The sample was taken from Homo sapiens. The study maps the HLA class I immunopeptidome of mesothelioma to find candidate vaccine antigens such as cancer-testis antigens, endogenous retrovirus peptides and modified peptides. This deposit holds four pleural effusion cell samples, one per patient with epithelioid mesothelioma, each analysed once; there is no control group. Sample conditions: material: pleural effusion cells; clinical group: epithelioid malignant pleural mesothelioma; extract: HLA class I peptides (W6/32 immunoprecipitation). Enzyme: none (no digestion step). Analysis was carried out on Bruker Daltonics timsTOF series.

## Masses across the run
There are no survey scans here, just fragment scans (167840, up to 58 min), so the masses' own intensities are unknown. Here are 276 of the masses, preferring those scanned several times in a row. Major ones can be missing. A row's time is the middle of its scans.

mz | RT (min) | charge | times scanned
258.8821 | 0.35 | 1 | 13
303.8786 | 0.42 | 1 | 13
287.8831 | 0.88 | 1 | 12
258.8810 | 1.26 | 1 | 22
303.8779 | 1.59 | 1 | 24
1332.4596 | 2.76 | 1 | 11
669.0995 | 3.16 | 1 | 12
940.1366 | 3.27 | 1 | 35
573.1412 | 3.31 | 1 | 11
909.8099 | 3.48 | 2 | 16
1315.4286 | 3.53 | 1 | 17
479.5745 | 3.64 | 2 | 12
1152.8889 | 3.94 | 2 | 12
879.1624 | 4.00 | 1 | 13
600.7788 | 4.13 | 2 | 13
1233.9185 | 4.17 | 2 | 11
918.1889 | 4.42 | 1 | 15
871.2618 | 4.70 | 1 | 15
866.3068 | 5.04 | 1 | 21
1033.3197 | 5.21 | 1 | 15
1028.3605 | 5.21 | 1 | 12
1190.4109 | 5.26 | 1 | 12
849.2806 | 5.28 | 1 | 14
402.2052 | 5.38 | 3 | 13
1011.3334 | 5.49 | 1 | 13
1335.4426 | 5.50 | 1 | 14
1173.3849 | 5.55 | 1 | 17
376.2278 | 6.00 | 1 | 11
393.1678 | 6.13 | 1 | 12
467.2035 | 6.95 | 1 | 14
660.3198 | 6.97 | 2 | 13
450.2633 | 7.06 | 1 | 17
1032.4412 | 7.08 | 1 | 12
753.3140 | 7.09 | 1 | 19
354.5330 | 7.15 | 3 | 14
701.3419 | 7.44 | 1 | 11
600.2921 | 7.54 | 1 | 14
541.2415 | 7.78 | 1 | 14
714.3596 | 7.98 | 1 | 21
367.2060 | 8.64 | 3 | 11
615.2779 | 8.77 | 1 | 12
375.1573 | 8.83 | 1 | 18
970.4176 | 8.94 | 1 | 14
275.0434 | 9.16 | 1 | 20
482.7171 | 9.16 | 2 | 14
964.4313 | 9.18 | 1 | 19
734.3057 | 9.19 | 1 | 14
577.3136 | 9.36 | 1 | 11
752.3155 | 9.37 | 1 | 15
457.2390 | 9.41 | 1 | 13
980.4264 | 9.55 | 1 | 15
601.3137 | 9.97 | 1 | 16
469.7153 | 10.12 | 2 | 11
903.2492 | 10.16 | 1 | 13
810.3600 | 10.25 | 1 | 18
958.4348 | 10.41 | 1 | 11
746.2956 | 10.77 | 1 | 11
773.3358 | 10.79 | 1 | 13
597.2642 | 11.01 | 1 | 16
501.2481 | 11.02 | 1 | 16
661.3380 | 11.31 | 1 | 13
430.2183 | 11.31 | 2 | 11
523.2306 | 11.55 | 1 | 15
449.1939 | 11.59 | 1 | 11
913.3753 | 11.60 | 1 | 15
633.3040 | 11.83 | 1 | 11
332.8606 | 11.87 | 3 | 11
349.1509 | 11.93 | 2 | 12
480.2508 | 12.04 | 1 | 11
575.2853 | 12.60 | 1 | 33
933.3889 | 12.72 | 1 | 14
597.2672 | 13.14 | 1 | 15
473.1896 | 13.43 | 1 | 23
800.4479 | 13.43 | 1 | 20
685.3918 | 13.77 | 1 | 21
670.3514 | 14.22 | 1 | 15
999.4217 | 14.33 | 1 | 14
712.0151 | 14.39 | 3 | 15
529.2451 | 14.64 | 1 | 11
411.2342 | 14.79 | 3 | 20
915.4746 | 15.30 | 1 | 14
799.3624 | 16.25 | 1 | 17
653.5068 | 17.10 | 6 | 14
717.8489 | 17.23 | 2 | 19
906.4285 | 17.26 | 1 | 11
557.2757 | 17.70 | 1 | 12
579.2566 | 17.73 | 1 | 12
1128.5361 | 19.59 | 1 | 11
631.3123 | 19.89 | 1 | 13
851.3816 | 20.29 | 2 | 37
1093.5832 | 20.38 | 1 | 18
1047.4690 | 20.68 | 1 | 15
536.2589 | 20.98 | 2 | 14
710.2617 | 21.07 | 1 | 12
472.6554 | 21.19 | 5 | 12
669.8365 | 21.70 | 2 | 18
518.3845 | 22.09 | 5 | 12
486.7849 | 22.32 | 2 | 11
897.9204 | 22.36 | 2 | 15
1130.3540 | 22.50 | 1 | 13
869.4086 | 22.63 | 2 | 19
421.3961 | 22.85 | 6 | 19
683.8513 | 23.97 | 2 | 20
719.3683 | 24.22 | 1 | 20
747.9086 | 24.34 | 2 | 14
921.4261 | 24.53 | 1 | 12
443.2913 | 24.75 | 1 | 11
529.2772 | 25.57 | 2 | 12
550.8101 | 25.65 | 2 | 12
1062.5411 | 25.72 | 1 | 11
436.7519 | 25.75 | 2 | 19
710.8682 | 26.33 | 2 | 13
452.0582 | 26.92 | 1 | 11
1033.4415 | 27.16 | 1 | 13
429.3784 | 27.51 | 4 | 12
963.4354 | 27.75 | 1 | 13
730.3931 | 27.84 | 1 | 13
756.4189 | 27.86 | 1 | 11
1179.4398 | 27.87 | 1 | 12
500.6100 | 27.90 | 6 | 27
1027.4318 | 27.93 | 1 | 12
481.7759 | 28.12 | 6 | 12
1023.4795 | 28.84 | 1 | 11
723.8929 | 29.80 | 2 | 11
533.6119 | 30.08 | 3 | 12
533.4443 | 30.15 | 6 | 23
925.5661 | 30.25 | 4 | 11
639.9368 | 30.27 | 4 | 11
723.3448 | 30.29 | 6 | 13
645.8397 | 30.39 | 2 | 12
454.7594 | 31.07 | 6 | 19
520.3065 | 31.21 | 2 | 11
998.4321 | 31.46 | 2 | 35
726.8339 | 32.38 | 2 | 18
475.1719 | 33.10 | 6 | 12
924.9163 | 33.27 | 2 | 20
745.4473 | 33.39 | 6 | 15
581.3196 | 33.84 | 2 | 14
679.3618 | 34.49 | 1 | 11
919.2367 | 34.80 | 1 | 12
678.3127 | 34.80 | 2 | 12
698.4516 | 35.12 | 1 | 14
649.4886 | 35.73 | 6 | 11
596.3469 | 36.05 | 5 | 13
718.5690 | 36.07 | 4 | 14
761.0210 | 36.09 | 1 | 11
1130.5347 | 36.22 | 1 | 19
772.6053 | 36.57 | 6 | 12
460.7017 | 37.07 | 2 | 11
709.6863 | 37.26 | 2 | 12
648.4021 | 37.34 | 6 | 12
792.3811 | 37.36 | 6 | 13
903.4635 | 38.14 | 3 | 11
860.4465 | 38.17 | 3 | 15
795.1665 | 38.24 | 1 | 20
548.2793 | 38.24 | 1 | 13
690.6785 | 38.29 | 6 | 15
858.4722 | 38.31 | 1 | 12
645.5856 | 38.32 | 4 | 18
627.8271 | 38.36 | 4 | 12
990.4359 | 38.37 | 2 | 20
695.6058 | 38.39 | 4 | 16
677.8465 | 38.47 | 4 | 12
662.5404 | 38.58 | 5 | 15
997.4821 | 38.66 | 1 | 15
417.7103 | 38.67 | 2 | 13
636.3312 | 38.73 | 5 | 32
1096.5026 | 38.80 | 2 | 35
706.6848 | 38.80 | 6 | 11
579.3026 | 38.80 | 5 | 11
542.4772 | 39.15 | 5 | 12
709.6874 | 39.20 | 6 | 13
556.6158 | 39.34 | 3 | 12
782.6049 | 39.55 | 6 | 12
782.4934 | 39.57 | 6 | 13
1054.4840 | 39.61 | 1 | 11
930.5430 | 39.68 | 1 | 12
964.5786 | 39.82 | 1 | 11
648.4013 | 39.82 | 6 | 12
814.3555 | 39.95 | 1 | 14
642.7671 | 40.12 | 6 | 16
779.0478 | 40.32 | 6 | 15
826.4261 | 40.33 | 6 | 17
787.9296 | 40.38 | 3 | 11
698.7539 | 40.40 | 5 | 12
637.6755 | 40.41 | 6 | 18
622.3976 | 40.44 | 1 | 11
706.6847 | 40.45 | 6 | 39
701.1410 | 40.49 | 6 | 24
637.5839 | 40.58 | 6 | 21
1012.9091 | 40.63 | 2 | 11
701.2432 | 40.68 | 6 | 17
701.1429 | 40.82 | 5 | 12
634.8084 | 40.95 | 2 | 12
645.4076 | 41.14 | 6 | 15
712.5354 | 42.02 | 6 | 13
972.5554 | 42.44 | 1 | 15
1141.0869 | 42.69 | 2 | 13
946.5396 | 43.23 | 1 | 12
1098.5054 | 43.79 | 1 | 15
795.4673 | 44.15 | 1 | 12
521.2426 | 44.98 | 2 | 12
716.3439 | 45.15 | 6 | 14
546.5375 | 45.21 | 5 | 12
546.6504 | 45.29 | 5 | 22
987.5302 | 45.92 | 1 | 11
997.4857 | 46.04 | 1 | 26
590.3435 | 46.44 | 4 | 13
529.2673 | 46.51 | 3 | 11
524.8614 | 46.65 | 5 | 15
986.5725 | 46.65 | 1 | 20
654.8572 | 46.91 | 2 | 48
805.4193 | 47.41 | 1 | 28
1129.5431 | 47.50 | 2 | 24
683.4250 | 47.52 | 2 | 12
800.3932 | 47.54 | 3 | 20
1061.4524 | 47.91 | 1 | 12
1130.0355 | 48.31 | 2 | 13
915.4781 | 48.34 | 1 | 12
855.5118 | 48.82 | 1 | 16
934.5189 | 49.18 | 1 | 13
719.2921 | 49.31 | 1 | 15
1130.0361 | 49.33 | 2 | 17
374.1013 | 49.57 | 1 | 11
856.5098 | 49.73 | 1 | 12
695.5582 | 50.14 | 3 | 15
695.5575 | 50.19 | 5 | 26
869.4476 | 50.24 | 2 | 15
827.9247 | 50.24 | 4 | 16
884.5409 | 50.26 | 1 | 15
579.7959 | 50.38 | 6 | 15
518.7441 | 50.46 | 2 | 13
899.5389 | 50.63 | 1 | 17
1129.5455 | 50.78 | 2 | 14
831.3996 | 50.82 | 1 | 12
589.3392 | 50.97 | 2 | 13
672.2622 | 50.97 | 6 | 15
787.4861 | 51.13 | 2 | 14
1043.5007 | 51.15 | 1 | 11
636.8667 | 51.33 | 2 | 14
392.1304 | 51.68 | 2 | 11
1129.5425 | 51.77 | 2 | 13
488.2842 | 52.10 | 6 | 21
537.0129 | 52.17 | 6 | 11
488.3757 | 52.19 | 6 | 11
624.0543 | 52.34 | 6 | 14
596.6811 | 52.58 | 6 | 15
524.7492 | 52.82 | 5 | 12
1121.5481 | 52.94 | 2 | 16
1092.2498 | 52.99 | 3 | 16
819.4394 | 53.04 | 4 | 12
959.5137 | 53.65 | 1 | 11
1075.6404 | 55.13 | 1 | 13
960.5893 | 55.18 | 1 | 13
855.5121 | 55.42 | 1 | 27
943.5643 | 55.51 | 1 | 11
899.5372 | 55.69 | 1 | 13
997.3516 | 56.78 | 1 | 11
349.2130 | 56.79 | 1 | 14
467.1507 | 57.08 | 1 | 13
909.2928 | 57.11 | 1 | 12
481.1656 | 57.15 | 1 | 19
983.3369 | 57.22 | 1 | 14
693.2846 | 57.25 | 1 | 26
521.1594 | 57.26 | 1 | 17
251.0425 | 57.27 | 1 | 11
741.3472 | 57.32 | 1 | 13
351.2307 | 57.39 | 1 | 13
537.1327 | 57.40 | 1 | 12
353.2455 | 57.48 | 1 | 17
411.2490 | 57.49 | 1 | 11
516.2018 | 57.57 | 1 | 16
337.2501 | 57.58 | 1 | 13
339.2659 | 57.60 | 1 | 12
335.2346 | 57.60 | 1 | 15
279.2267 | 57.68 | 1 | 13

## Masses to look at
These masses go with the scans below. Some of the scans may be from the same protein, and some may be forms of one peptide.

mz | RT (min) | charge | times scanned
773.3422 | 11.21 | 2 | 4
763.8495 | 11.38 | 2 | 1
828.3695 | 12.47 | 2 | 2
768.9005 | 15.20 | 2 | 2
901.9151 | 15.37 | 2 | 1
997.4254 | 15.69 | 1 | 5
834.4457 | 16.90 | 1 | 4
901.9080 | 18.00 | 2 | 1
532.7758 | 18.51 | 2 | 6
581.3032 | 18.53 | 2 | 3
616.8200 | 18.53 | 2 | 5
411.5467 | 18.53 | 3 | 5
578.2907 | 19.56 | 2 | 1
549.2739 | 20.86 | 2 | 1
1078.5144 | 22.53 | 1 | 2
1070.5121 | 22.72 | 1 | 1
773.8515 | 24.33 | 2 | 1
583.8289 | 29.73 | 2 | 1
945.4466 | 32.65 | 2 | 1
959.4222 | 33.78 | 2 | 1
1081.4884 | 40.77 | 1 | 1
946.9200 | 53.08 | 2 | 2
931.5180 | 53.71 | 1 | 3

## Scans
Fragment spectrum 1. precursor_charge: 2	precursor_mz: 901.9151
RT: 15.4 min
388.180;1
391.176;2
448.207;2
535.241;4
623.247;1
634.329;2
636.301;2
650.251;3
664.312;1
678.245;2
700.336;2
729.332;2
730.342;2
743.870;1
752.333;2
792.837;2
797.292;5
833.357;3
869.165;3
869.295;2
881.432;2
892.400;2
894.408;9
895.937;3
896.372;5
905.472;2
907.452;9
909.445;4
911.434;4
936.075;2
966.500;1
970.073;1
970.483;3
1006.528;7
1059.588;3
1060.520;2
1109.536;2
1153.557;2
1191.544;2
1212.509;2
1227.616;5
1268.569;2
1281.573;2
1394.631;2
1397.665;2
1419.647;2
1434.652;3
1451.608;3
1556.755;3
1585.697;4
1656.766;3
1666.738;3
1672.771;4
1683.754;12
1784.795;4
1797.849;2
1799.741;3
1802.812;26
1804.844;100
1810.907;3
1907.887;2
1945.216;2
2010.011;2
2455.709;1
Fragment ions:
* 391.176 = y4
* 448.207 = y5
* 535.241 = b5
* 636.301 = b6
* 650.251 = y7
* 792.837 = b16²⁺
* 797.292 = y8
* 833.357 = b17-H2O²⁺
* 896.372 = y9
* 907.452 = b9
* 1006.528 = b10
* 1153.557 = b11
* 1268.569 = b12
* 1394.631 = b14-H2O
* 1666.738 = b17-NH3
* 1683.754 = b17
* 1802.812 = p
Hits:
1. YASGRTTGIVM[Oxidation]DSGDGVT, secure
From: Actin, cytoplasmic 1 (ACTB, P60709) (or a close relative)

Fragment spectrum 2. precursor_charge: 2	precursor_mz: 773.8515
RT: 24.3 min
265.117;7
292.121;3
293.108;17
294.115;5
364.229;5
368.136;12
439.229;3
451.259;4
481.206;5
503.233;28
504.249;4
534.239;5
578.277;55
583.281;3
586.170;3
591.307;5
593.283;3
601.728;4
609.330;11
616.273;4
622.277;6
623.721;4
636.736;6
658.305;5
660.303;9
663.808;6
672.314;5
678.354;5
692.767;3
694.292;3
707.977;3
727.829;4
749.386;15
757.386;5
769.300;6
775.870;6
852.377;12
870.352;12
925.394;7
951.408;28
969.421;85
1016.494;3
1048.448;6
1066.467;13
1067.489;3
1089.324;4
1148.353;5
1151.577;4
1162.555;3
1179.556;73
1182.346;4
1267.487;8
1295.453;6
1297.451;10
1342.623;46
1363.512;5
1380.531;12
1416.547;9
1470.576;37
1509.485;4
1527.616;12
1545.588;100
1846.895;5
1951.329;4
Fragment ions:
* 265.117 = int YE-CO
* 293.108 = int YE
* 294.115 = int YE isotope
* 368.136 = y3
* 439.229 = int VTHT
* 578.277 = y5
* 663.808 = y13-H2O²⁺
* 769.300 = b8
* 870.352 = b9
* 951.408 = b10-H2O
* 969.421 = b10
* 1016.494 = y9
* 1048.448 = b11-H2O
* 1066.467 = b11
* 1179.556 = b12
* 1342.623 = b13
Hits:
1. DSGDGVTHTVPIYEG, secure
From: Actin, cytoplasmic 1 (ACTB, P60709) (or a close relative)

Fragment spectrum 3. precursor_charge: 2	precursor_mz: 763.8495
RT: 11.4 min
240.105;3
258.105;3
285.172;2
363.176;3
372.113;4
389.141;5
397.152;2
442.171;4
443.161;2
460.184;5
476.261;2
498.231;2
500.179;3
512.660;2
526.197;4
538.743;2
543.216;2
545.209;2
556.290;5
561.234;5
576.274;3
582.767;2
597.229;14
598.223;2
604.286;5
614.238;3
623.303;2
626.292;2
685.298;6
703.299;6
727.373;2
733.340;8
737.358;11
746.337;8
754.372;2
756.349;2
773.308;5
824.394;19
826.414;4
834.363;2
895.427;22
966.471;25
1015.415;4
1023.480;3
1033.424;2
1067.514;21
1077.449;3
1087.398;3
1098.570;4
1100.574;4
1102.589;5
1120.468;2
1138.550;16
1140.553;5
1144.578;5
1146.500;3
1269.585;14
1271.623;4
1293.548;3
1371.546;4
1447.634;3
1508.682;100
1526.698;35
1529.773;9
Fragment ions:
* 258.105 = b2
* 363.176 = y3
* 372.113 = b3-NH3
* 389.141 = b3
* 442.171 = b4-H2O
* 443.161 = b4-NH3
* 460.184 = b4
* 476.261 = y4
* 543.216 = b5-H2O
* 561.234 = b5
* 614.238 = b6-H2O
* 626.292 = y13-H2O²⁺
* 685.298 = b7-H2O
* 703.299 = b7
* 737.358 = y7
* 773.308 = b8-NH3
* 824.394 = y8
* 895.427 = y9
* 966.471 = y10
* 1033.424 = b11-H2O
* 1067.514 = y11
* 1138.550 = y12
* 1146.500 = b12-H2O
* 1269.585 = y13
* 1293.548 = b13
* 1526.698 = p
Hits:
1. QEMATAASSSSLEKS, secure
From: Actin, cytoplasmic 1 (ACTB, P60709) (or a close relative)

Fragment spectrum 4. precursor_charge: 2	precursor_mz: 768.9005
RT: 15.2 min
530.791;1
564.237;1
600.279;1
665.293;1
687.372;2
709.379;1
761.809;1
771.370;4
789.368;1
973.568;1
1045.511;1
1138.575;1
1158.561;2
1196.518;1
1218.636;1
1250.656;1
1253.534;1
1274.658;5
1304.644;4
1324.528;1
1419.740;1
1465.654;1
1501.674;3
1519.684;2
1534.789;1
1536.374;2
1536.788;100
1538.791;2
Fragment ions:
* 564.237 = b5
* 687.372 = y13²⁺
* 709.379 = b13²⁺
* 973.568 = y9
* 1274.658 = y12
* 1304.644 = b12
* 1536.788 = p
Hits:
1. YVGDEAQSKRGILT, probable
From: Actin, cytoplasmic 1 (ACTB, P60709) (or a close relative)

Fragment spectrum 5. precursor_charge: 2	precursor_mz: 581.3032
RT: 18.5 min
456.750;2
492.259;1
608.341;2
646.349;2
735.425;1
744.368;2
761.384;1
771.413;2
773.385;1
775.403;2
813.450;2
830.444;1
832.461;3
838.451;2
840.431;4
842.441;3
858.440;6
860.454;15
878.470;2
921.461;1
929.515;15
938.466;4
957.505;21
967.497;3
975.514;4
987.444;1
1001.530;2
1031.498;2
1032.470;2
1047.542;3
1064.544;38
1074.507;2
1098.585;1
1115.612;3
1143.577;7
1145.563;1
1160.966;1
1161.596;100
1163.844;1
Fragment ions:
* 608.341 = b5
* 761.384 = int PERKYS
* 771.413 = b6
* 830.444 = a7
* 838.451 = y6
* 840.431 = b7-H2O
* 858.440 = b7
* 929.515 = a8
* 957.505 = b8
* 967.497 = y7
* 1064.544 = y8
* 1161.596 = p
Hits:
1. PPERKYSVW, secure
From: Actin, cytoplasmic 1 (ACTB, P60709) (or a close relative)

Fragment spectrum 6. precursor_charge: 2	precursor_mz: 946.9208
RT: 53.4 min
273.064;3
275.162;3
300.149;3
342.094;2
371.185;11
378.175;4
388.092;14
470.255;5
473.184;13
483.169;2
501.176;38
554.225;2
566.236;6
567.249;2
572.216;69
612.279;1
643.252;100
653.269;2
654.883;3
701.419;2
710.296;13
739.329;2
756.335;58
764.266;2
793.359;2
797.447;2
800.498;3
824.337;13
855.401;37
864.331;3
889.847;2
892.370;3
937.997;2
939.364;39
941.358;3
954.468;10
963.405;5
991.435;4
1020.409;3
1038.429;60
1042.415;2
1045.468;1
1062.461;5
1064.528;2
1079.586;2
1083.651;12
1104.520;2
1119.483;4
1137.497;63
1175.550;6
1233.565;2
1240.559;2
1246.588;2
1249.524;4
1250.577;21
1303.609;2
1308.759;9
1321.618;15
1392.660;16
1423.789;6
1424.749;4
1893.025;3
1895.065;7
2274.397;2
Fragment ions:
* 273.064 = b2
* 275.162 = y3
* 300.149 = int DIA
* 371.185 = int DIAA
* 378.175 = y4
* 388.092 = b3
* 473.184 = a4
* 483.169 = b4-H2O
* 501.176 = b4
* 566.236 = y6
* 567.249 = y6 isotope
* 572.216 = b5
* 643.252 = b6
* 653.269 = y7
* 710.296 = y8
* 756.335 = b7
* 824.337 = y9
* 855.401 = b8
* 939.364 = y10
* 954.468 = b9
* 1020.409 = y11-H2O
* 1038.429 = y11
* 1119.483 = y12-H2O
* 1137.497 = y12
* 1233.565 = y13-NH3
* 1240.559 = b12
* 1250.577 = y13
* 1303.609 = y14-H2O
* 1321.618 = y14
* 1392.660 = y15
Hits:
1. [Acetyl]-DDDIAALVVDNGSGMCKAG, secure
From: Actin, cytoplasmic 1 (ACTB, P60709)

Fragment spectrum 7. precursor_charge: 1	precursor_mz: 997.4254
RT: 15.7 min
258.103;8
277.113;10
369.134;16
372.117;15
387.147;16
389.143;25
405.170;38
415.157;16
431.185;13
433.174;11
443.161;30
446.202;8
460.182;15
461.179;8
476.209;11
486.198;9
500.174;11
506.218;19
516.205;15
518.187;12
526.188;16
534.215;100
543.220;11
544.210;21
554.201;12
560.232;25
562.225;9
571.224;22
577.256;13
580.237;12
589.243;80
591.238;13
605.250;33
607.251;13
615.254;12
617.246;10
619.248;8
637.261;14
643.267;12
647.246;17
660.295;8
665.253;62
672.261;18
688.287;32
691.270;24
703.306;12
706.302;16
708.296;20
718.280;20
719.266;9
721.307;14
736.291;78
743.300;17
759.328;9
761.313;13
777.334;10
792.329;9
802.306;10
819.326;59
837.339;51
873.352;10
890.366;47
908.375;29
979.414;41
Fragment ions:
* 258.103 = int EQ
* 277.113 = b2
* 369.134 = int EQE-H2O
* 387.147 = int EQE
* 389.143 = int QEM
* 405.170 = b3
* 433.174 = int EMAT
* 446.202 = y5-H2O
* 460.182 = int QEMA
* 461.179 = int QEMA isotope
* 506.218 = a4
* 516.205 = b4-H2O
* 518.187 = int EQEM
* 534.215 = b4
* 637.261 = a5
* 647.246 = b5-H2O
* 665.253 = b5
* 703.306 = y7-H2O
* 708.296 = a6
* 718.280 = b6-H2O
* 719.266 = b6-NH3
* 721.307 = y7
* 736.291 = b6
* 819.326 = b7-H2O
* 837.339 = b7
* 890.366 = b8-H2O
* 908.375 = b8
* 979.414 = p-H2O
Hits:
1. FEQEMATAA, secure
From: Actin, cytoplasmic 1 (ACTB, P60709) (or a close relative)

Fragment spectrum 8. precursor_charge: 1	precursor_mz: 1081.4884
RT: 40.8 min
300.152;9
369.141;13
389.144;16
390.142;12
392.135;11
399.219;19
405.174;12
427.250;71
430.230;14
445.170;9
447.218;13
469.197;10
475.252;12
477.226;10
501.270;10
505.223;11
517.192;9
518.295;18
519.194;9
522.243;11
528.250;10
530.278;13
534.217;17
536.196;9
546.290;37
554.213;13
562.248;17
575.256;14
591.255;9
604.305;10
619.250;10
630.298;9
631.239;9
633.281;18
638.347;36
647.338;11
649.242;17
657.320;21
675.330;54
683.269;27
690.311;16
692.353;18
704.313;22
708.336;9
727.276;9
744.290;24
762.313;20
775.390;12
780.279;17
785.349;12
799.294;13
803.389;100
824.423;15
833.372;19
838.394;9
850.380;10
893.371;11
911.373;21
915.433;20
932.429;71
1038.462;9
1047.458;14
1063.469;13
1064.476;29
Fragment ions:
* 300.152 = int ALD
* 389.144 = y3-H2O
* 399.219 = b4
* 405.174 = int FEQ
* 447.218 = int ALDF
* 505.223 = int LDFE
* 518.295 = a5
* 534.217 = int FEQE
* 536.196 = y4
* 546.290 = b5
* 647.338 = a6
* 657.320 = b6-H2O
* 675.330 = b6
* 683.269 = y5
* 775.390 = a7
* 780.279 = y6-H2O
* 803.389 = b7
* 893.371 = y7-H2O
* 911.373 = y7
* 932.429 = b8
* 1063.469 = p-H2O
Hits:
1. VALDFEQEM, secure
From: Actin, cytoplasmic 1 (ACTB, P60709) (or a close relative)

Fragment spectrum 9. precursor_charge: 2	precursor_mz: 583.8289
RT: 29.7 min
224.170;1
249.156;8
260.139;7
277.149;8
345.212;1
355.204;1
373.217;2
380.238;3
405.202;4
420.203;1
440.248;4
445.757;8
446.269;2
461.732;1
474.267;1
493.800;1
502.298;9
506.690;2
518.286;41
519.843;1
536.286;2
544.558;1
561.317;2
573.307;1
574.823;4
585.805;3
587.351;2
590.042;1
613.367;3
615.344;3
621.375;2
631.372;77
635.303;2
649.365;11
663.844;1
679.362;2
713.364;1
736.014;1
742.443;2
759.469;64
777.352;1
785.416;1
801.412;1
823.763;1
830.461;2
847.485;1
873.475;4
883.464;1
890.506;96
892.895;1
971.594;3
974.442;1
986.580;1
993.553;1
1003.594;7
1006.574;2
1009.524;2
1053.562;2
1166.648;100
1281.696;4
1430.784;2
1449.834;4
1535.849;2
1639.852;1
Fragment ions:
* 249.156 = a2
* 260.139 = b4-NH3²⁺
* 277.149 = b2
* 373.217 = b6-NH3²⁺
* 380.238 = y6²⁺
* 405.202 = y3
* 445.757 = y7²⁺
* 502.298 = y8²⁺
* 518.286 = y4
* 536.286 = b4
* 574.823 = p-H2O²⁺
* 613.367 = y5-H2O
* 621.375 = a5
* 631.372 = y5
* 649.365 = b5
* 742.443 = y6-NH3
* 759.469 = y6
* 873.475 = y7-NH3
* 890.506 = y7
* 986.580 = y8-NH3
* 1003.594 = y8
* 1166.648 = p
Hits:
1. YLMKILTER, secure
From: Actin, cytoplasmic 1 (ACTB, P60709) (or a close relative)

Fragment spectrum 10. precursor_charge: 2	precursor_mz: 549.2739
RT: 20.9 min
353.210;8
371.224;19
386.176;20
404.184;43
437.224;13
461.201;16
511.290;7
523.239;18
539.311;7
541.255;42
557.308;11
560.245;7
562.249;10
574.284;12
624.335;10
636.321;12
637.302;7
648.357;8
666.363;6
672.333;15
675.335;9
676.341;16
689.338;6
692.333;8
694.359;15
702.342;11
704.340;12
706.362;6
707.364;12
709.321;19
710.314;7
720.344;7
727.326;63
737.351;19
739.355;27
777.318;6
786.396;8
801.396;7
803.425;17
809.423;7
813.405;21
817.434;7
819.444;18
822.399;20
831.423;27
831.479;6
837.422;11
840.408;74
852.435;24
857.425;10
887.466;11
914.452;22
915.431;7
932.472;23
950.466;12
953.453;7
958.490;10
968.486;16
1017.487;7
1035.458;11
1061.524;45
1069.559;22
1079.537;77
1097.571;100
Fragment ions:
* 353.210 = b3-H2O
* 371.224 = b3
* 386.176 = y3-H2O
* 404.184 = y3
* 437.224 = int IWH
* 461.201 = int WHH
* 523.239 = y4-H2O
* 539.311 = b4-H2O
* 541.255 = y4
* 557.308 = b4
* 562.249 = int WHHT
* 574.284 = int IWHH
* 666.363 = a5
* 676.341 = b5-H2O
* 694.359 = b5
* 709.321 = y5-H2O
* 710.314 = y5-H2O isotope
* 727.326 = y5
* 803.425 = a6
* 813.405 = b6-H2O
* 822.399 = y6-H2O
* 831.423 = b6
* 840.408 = y6
* 914.452 = b7-H2O
* 915.431 = b7-NH3
* 932.472 = b7
* 950.466 = y7-H2O
* 968.486 = y7
Hits:
1. EKIWHHTF, secure
From: Actin, cytoplasmic 1 (ACTB, P60709) (or a close relative)
Probably mixed in: DELDSKLNY, 2+, precursor 548.76. Ions: y5 624.335, y6 739.355, b7 801.396, y7 852.435

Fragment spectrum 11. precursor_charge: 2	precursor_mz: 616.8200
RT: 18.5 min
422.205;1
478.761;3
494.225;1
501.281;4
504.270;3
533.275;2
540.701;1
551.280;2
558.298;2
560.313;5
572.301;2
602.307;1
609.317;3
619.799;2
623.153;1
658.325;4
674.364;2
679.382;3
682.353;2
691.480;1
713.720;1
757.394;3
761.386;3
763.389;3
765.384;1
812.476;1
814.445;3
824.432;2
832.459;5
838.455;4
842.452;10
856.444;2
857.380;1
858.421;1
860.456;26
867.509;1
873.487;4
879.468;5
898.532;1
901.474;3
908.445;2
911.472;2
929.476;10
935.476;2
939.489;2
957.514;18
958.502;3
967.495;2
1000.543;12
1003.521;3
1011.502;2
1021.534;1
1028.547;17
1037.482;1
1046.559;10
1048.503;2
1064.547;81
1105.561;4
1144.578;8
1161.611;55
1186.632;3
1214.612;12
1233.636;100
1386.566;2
Compared with scan 5, this peptide measures about 71.03 Da heavier. Recurring here: that scan's y6, y7 and y8. Moved by the same mass: that scan's b5 to 679.382 (b6 here), b6 to 842.452 (b7 here), b7 to 929.476 (b8 here), b8 to 1028.547 (b9 here).
Fragment ions:
* 533.275 = b5-H2O
* 551.280 = b5
* 572.301 = y9-H2O²⁺
* 674.364 = int PERKY
* 679.382 = b6
* 682.353 = y5
* 761.386 = int PERKYS
* 814.445 = a7
* 824.432 = b7-H2O
* 838.455 = y6
* 842.452 = b7
* 901.474 = a8
* 911.472 = b8-H2O
* 929.476 = b8
* 967.495 = y7
* 1000.543 = a9
* 1011.502 = b9-NH3
* 1028.547 = b9
* 1064.547 = y8
* 1144.578 = y9-NH3
* 1161.611 = y9
Hits:
1. APPERKYSVW, secure
From: Actin, cytoplasmic 1 (ACTB, P60709) (or a close relative)

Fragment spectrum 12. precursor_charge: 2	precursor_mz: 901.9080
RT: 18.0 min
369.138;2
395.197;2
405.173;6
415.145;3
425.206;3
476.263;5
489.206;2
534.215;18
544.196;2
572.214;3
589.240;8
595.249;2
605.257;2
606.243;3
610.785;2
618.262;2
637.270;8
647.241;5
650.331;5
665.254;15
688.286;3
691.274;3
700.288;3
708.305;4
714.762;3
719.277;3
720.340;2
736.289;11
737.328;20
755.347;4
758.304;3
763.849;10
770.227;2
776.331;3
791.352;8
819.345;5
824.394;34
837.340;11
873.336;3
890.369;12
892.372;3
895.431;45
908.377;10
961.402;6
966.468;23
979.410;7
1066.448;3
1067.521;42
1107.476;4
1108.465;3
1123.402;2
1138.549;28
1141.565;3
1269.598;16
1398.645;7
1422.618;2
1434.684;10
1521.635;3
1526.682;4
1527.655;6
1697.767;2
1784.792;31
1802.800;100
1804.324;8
Against scan 3, this peptide measures about 276.12 Da heavier. The peaks in common include scan 3's y4, y8, y9, y10, y11, y12 and y13. Moved by the same mass: scan 3's b2 to 534.215 (b4 here), b3 to 665.254 (b5 here), b4 to 736.289 (b6 here), b5 to 837.340 (b7 here), b7 to 979.410 (b9 here).
Fragment ions:
* 405.173 = b3
* 476.263 = y4
* 534.215 = b4
* 637.270 = a5
* 647.241 = b5-H2O
* 650.331 = y6
* 665.254 = b5
* 708.305 = a6
* 719.277 = b6-NH3
* 720.340 = y7-NH3
* 736.289 = b6
* 755.347 = y15-NH3²⁺
* 763.849 = y15²⁺
* 824.394 = y8
* 837.340 = b7
* 890.369 = b8-H2O
* 895.431 = y9
* 908.377 = b8
* 961.402 = b9-H2O
* 966.468 = y10
* 979.410 = b9
* 1066.448 = b10
* 1067.521 = y11
* 1138.549 = y12
* 1269.598 = y13
* 1398.645 = y14
* 1422.618 = b14-H2O
* 1526.682 = y15
* 1697.767 = b16
* 1802.800 = p
Hits:
1. FEQEMATAASSSSLEKS, secure
From: Actin, cytoplasmic 1 (ACTB, P60709) (or a close relative)

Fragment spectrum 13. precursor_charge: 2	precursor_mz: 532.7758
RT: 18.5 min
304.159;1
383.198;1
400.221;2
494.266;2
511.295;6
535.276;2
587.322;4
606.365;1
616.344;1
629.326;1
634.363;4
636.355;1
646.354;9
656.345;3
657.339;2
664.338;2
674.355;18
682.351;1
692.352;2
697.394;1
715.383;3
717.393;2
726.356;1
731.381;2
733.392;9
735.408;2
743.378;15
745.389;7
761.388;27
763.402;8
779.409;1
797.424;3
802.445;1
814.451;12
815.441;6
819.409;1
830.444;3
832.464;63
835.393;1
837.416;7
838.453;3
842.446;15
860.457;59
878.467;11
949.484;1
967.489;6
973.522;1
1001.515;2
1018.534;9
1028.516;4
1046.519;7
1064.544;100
Compared with scan 5, the neutral mass is about 97.05 Da lighter. Shared peaks include scan 5's y6 and y7. Moved by the same mass: scan 5's b5 to 511.295 (b4 here), b6 to 674.355 (b5 here), b7 to 761.388 (b6 here), b8 to 860.457 (b7 here).
Fragment ions:
* 304.159 = y2
* 383.198 = b3
* 494.266 = b4-NH3
* 511.295 = b4
* 646.354 = a5
* 656.345 = b5-H2O
* 657.339 = b5-NH3
* 664.338 = y5-H2O
* 674.355 = b5
* 682.351 = y5
* 733.392 = a6
* 743.378 = b6-H2O
* 761.388 = b6
* 832.464 = a7
* 838.453 = y6
* 842.446 = b7-H2O
* 860.457 = b7
* 949.484 = y7-H2O
* 967.489 = y7
* 1064.544 = p
Hits:
1. PERKYSVW, secure
From: Actin, cytoplasmic 1 (ACTB, P60709) (or a close relative)

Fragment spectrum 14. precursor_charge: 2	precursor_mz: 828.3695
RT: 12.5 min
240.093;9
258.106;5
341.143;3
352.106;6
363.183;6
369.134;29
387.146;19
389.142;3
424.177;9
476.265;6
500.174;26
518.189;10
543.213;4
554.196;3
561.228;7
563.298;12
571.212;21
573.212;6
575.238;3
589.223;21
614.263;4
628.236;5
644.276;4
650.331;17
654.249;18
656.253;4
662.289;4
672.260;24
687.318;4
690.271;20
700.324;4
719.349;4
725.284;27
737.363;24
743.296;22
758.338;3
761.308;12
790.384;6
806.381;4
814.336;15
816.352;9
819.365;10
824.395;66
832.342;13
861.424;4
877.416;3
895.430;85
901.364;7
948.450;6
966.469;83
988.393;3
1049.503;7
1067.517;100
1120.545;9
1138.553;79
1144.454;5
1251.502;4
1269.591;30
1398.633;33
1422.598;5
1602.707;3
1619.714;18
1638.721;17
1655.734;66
Compared with scan 3, this peptide measures about 129.04 Da heavier. Recurring here: that scan's y4, y7, y8, y9, y10, y11, y12 and y13. Shifted by that mass: that scan's b2 to 387.146 (b3 here), b3 to 518.189 (b4 here), b4 to 589.223 (b5 here), b5 to 690.271 (b6 here), b7 to 832.342 (b8 here).
Fragment ions:
* 240.093 = b2-H2O
* 258.106 = b2
* 363.183 = y3
* 369.134 = b3-H2O
* 387.146 = b3
* 389.142 = int QEM
* 476.265 = y4
* 500.174 = b4-H2O
* 518.189 = b4
* 561.228 = a5
* 563.298 = y5
* 571.212 = b5-H2O
* 589.223 = b5
* 650.331 = y6
* 672.260 = b6-H2O
* 690.271 = b6
* 719.349 = y7-H2O
* 737.363 = y7
* 743.296 = b7-H2O
* 761.308 = b7
* 806.381 = y8-H2O
* 814.336 = b8-H2O
* 819.365 = p-H2O²⁺
* 824.395 = y8
* 832.342 = b8
* 877.416 = y9-H2O
* 895.430 = y9
* 901.364 = b9-H2O
* 948.450 = y10-H2O
* 966.469 = y10
* 988.393 = b10-H2O
* 1049.503 = y11-H2O
* 1067.517 = y11
* 1120.545 = y12-H2O
* 1138.553 = y12
* 1269.591 = y13
* 1398.633 = y14
* 1422.598 = b14
* 1655.734 = p
Hits:
1. EQEMATAASSSSLEKS, secure
From: Actin, cytoplasmic 1 (ACTB, P60709) (or a close relative)

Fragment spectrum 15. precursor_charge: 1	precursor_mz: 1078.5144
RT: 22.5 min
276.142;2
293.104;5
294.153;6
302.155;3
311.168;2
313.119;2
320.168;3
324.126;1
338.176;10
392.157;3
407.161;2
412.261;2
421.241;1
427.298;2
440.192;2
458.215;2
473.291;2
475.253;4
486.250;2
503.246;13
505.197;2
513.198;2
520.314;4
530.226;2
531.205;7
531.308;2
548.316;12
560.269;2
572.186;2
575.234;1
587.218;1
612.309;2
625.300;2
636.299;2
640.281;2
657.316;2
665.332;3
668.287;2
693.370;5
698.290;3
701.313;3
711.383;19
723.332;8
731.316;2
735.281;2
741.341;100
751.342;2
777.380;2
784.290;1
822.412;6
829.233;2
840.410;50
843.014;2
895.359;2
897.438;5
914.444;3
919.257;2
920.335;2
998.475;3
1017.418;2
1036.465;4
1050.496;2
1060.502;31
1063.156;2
Fragment ions:
* 338.176 = b3
* 503.246 = int PIYE
* 513.198 = y4-H2O
* 520.314 = a5
* 531.205 = y4
* 548.316 = b5
* 560.269 = int PIYEG
* 693.370 = b6-H2O
* 711.383 = b6
* 723.332 = y6-H2O
* 741.341 = y6
* 822.412 = b7-H2O
* 840.410 = b7
* 897.438 = b8
* 1060.502 = p-H2O
Hits:
1. HTVPIYEGY, favoured
2. HVTPIYEGY, outside chance
From: Actin, cytoplasmic 1 (ACTB, P60709) (or a close relative), if the peptide is right

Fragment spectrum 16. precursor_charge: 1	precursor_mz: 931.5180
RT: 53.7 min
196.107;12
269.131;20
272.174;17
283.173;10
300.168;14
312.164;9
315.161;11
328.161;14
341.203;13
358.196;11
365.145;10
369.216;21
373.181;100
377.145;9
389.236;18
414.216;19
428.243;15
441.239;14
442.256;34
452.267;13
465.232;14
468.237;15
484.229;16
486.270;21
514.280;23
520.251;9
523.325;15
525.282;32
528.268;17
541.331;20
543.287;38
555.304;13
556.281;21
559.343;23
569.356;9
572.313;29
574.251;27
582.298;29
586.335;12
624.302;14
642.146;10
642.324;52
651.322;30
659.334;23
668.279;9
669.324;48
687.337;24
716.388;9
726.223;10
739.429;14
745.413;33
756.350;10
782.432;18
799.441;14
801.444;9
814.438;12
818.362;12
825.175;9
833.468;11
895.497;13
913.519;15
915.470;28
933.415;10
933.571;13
Fragment ions:
* 315.161 = int IGGS
* 373.181 = b3
* 389.236 = y4
* 414.216 = int WIGG
* 428.243 = y5-H2O
* 486.270 = b4
* 525.282 = b5-H2O
* 541.331 = y6-H2O
* 543.287 = b5
* 559.343 = y6
* 582.298 = b6-H2O
* 669.324 = b7-H2O
* 687.337 = b7
* 745.413 = y7
* 782.432 = b8-H2O
* 913.519 = p-H2O
Hits:
1. SVWIGGSIL, secure
From: Actin, cytoplasmic 1 (ACTB, P60709) (or a close relative)

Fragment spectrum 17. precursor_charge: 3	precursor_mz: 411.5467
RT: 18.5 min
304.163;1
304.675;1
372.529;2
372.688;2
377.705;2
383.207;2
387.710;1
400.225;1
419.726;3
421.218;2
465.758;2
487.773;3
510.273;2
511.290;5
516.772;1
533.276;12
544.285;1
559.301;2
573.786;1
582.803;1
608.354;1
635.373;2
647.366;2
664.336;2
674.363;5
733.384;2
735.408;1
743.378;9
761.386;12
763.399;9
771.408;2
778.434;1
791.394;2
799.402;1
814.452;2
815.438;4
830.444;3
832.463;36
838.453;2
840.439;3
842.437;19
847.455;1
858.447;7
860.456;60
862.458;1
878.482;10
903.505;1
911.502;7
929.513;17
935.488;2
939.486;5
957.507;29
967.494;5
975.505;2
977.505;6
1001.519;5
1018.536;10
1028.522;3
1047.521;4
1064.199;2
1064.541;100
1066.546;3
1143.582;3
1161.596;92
The same neutral mass as scan 11, in a different charge state and at about the same time. Shared peaks include that scan's b7, y6, y7, y8 and y9.
Fragment ions:
* 304.163 = y2
* 383.207 = int PER
* 419.726 = y6²⁺
* 511.290 = int PERK
* 533.276 = b5-H2O
* 608.354 = int PPERK
* 664.336 = y5-H2O
* 674.363 = int PERKY
* 761.386 = int PERKYS
* 771.408 = int PPERKY
* 814.452 = a7
* 838.453 = y6
* 842.437 = b7
* 967.494 = y7
* 1028.522 = b9
* 1047.521 = y8-NH3
* 1064.541 = y8
* 1143.582 = y9-H2O
* 1161.596 = y9
Hits:
1. APPERKYSVW, secure
From: Actin, cytoplasmic 1 (ACTB, P60709) (or a close relative)

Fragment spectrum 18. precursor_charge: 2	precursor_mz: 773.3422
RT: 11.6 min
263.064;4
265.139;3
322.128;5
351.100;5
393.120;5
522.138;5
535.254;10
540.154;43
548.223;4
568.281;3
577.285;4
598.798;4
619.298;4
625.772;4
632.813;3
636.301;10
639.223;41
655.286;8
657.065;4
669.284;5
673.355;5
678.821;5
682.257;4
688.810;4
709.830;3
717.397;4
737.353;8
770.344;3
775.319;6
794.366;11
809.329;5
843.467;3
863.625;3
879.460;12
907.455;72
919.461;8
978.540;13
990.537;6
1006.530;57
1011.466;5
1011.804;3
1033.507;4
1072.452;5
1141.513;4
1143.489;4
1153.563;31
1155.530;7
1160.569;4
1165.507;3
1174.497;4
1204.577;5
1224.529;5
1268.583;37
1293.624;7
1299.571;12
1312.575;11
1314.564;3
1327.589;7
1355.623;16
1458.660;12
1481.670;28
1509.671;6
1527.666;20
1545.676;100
Compared with scan 1, the neutral mass is about 257.15 Da lighter. Recurring here: that scan's b5, b6, b9, b10, b11 and b12. Shifted by that mass: scan 1's y8 to 540.154 (y5 here), y9 to 639.223 (y6 here).
Fragment ions:
* 263.064 = int M[Oxidation]D
* 322.128 = b3
* 393.120 = y4
* 522.138 = y5-H2O
* 535.254 = b5
* 540.154 = y5
* 568.281 = b11-H2O²⁺
* 577.285 = b11²⁺
* 619.298 = b6-NH3
* 625.772 = b12-H2O²⁺
* 636.301 = b6
* 639.223 = y6
* 669.284 = b13-H2O²⁺
* 737.353 = b7
* 794.366 = b8
* 809.329 = y8
* 879.460 = a9
* 907.455 = b9
* 978.540 = a10
* 1006.530 = b10
* 1153.563 = b11
* 1204.577 = b12-CH4SO
* 1224.529 = y12
* 1268.583 = b12
* 1355.623 = b13
* 1545.676 = p
Hits:
1. YASGRTTGIVM[Oxidation]DSGD, secure
From: Actin, cytoplasmic 1 (ACTB, P60709) (or a close relative)

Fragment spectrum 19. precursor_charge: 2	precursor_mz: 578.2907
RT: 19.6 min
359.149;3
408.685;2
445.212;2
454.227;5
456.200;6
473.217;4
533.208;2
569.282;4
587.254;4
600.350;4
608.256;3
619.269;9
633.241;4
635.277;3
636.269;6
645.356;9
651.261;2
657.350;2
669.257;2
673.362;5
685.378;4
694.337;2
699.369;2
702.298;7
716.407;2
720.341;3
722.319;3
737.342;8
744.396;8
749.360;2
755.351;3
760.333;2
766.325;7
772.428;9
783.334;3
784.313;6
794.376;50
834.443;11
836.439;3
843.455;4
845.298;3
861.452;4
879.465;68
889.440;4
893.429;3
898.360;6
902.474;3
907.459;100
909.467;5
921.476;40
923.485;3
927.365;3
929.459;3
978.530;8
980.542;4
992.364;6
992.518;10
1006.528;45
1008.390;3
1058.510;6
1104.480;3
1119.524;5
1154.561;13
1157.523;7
Compared with scan 18, the neutral mass is about 390.10 Da lighter. Shared peaks include that scan's b7, b8, b9 and b10. Shifted by that mass: that scan's y12 to 834.443 (y8 here).
Fragment ions:
* 454.227 = b9²⁺
* 569.282 = p-H2O²⁺
* 737.342 = b7
* 794.376 = b8
* 834.443 = y8
* 879.465 = a9
* 889.440 = b9-H2O
* 907.459 = b9
* 921.476 = y9
* 978.530 = a10
* 992.518 = y10
* 1006.528 = b10
Hits:
1. YASGRTTGIVM, secure
From: Actin, cytoplasmic 1 (ACTB, P60709) (or a close relative)

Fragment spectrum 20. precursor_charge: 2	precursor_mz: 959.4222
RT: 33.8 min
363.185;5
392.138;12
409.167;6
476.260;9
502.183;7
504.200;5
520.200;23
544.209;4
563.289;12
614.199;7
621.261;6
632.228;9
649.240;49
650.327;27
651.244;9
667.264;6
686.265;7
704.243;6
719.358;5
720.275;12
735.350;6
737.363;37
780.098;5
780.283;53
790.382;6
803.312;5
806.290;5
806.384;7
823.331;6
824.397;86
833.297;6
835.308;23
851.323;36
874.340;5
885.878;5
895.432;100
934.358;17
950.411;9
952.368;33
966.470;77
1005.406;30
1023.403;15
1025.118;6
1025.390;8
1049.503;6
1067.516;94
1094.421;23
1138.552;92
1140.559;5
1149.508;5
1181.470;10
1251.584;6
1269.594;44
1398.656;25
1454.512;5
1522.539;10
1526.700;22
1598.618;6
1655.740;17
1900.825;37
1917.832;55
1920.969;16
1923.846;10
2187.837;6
Against scan 12, this peptide measures about 115.03 Da heavier. Recurring here: scan 12's y6, y8, y9, y10, y11, y12, y13 and y15. Moved by the same mass: that scan's b3 to 520.200 (b4 here), b4 to 649.240 (b5 here), b5 to 780.283 (b6 here), b6 to 851.323 (b7 here), b7 to 952.368 (b8 here).
Fragment ions:
* 363.185 = y3
* 392.138 = b3
* 520.200 = b4
* 649.240 = b5
* 650.327 = y6
* 719.358 = y7-H2O
* 737.363 = y7
* 780.283 = b6
* 806.384 = y8-H2O
* 823.331 = a7
* 824.397 = y8
* 851.323 = b7
* 895.432 = y9
* 934.358 = b8-H2O
* 950.411 = p-H2O²⁺
* 952.368 = b8
* 966.470 = y10
* 1023.403 = b9
* 1049.503 = y11-H2O
* 1067.516 = y11
* 1138.552 = y12
* 1181.470 = b11
* 1251.584 = y13-H2O
* 1269.594 = y13
* 1526.700 = y15
* 1655.740 = y16
* 1917.832 = p
Hits:
1. DFEQEMATAASSSSLEKS, secure
From: Actin, cytoplasmic 1 (ACTB, P60709) (or a close relative)

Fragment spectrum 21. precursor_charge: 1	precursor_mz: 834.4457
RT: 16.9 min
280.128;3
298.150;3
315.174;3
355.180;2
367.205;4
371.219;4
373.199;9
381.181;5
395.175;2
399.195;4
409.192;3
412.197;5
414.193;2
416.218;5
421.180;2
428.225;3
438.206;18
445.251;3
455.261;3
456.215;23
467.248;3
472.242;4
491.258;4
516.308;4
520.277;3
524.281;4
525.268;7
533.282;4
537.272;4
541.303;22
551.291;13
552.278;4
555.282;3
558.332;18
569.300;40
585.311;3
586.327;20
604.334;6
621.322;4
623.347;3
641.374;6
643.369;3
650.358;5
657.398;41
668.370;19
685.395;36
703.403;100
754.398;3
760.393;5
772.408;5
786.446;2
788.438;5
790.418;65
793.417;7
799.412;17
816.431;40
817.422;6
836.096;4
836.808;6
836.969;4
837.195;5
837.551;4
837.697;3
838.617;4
Relative to scan 19, this peptide measures about 321.13 Da lighter. Shifted by that mass: scan 19's b7 to 416.218 (b4 here), b9 to 586.327 (b6 here), b10 to 685.395 (b7 here).
Fragment ions:
* 315.174 = b3
* 373.199 = int TTGI
* 399.195 = b4-NH3
* 416.218 = b4
* 456.215 = b5-NH3
* 520.277 = y5
* 558.332 = a6
* 569.300 = b6-NH3
* 586.327 = b6
* 621.322 = y6
* 657.398 = a7
* 668.370 = b7-NH3
* 685.395 = b7
* 760.393 = y7-NH3
* 816.431 = p-H2O
* 817.422 = p-NH3
Hits:
1. GRTTGIVM, secure
From: Actin, cytoplasmic 1 (ACTB, P60709) (or a close relative)

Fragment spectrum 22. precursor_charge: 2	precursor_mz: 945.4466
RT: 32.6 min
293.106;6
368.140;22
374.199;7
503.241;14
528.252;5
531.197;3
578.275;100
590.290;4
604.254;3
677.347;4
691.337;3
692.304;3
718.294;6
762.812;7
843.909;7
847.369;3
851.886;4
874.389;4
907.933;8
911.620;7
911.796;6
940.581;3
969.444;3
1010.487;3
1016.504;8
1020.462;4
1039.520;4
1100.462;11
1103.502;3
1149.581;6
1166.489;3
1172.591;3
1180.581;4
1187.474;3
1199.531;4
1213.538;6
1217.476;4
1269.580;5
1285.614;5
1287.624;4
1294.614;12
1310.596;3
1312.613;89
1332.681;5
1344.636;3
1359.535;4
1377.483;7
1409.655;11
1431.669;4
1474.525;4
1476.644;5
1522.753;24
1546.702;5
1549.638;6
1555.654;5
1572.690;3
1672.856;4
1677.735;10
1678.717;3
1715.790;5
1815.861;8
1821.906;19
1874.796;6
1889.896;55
Relative to scan 2, the neutral mass is about 343.19 Da heavier. Recurring here: scan 2's y3, y5 and y9. Shifted by that mass: scan 2's b9 to 1213.538 (b12 here), b10 to 1312.613 (b13 here), b11 to 1409.655 (b14 here), b12 to 1522.753 (b15 here).
Fragment ions:
* 368.140 = y3
* 503.241 = int PIYE
* 528.252 = b5-H2O
* 578.275 = y5
* 677.347 = y6
* 718.294 = b7
* 874.389 = b9
* 907.933 = b17²⁺
* 1016.504 = y9
* 1172.591 = y11
* 1213.538 = b12
* 1269.580 = y12-H2O
* 1287.624 = y12
* 1294.614 = b13-H2O
* 1312.613 = b13
* 1344.636 = y13
* 1409.655 = b14
* 1431.669 = y14
* 1522.753 = b15
* 1546.702 = y15
* 1677.735 = y16
* 1678.717 = y16 isotope
* 1889.896 = p
Hits:
1. IVMDSGDGVTHTVPIYEG, secure
From: Actin, cytoplasmic 1 (ACTB, P60709) (or a close relative)

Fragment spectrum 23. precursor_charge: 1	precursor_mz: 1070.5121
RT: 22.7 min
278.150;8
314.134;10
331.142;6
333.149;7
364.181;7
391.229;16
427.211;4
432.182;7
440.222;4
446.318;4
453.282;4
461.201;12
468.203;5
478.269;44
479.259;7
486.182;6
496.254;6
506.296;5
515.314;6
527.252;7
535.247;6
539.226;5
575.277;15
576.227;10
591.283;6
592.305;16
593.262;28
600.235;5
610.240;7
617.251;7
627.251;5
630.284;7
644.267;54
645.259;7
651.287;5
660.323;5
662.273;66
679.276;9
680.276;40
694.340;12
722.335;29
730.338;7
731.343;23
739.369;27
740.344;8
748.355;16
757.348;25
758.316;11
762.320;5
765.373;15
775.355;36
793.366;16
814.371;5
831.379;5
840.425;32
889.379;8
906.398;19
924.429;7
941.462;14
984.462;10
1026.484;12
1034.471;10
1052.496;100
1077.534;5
Fragment ions:
* 278.150 = y2
* 391.229 = y3
* 461.201 = b4-H2O
* 478.269 = y4
* 575.277 = y5-NH3
* 576.227 = b5-NH3
* 592.305 = y5
* 593.262 = b5
* 662.273 = b6-H2O
* 680.276 = b6
* 722.335 = y6-NH3
* 739.369 = y6
* 765.373 = a7
* 775.355 = b7-H2O
* 793.366 = b7
* 840.425 = y7
* 906.398 = b8-H2O
* 924.429 = b8
* 941.462 = y8
* 1052.496 = p-H2O
Hits:
1. ETTFNSIMK, secure
From: Actin, cytoplasmic 1 (ACTB, P60709) (or a close relative)

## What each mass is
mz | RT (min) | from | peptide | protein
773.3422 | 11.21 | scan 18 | YASGRTTGIVM[Oxidation]DSGD | ACTB (or a close relative)
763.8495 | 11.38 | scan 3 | QEMATAASSSSLEKS | ACTB (or a close relative)
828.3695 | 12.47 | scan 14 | EQEMATAASSSSLEKS | ACTB (or a close relative)
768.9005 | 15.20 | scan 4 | YVGDEAQSKRGILT | ACTB (or a close relative)
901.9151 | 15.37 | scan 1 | YASGRTTGIVM[Oxidation]DSGDGVT | ACTB (or a close relative)
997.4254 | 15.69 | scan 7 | FEQEMATAA | ACTB (or a close relative)
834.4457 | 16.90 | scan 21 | GRTTGIVM | ACTB (or a close relative)
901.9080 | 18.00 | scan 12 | FEQEMATAASSSSLEKS | ACTB (or a close relative)
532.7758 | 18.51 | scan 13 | PERKYSVW | ACTB (or a close relative)
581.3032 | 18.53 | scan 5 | PPERKYSVW | ACTB (or a close relative)
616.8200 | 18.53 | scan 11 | APPERKYSVW | ACTB (or a close relative)
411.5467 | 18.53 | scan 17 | APPERKYSVW | ACTB (or a close relative)
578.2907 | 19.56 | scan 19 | YASGRTTGIVM | ACTB (or a close relative)
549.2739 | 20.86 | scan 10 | EKIWHHTF | ACTB (or a close relative)
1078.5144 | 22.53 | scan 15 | HTVPIYEGY (uncertain) | ACTB (or a close relative), if the peptide is right
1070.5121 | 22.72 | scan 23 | ETTFNSIMK | ACTB (or a close relative)
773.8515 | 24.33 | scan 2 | DSGDGVTHTVPIYEG | ACTB (or a close relative)
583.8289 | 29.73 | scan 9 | YLMKILTER | ACTB (or a close relative)
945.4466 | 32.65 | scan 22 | IVMDSGDGVTHTVPIYEG | ACTB (or a close relative)
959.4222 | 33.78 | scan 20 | DFEQEMATAASSSSLEKS | ACTB (or a close relative)
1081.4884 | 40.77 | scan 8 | VALDFEQEM | ACTB (or a close relative)
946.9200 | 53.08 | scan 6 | [Acetyl]-DDDIAALVVDNGSGMCKAG | ACTB
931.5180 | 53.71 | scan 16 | SVWIGGSIL | ACTB (or a close relative)

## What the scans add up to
- Scans 1, 2, 3, 4, 5, 6, 7, 8, 9, 10, 11, 12, 13, 14, 16, 17, 18, 19, 20, 21, 22 and 23: 21 peptides of Actin, cytoplasmic 1 (ACTB, P60709). These scans cover residues 2-20, 53-66, 83-90, 143-168, 188-196, 219-239, 276-284 and 331-346 of its 375 residues. 20 of the peptides could also come from a close relative. Scan 15 may belong here too.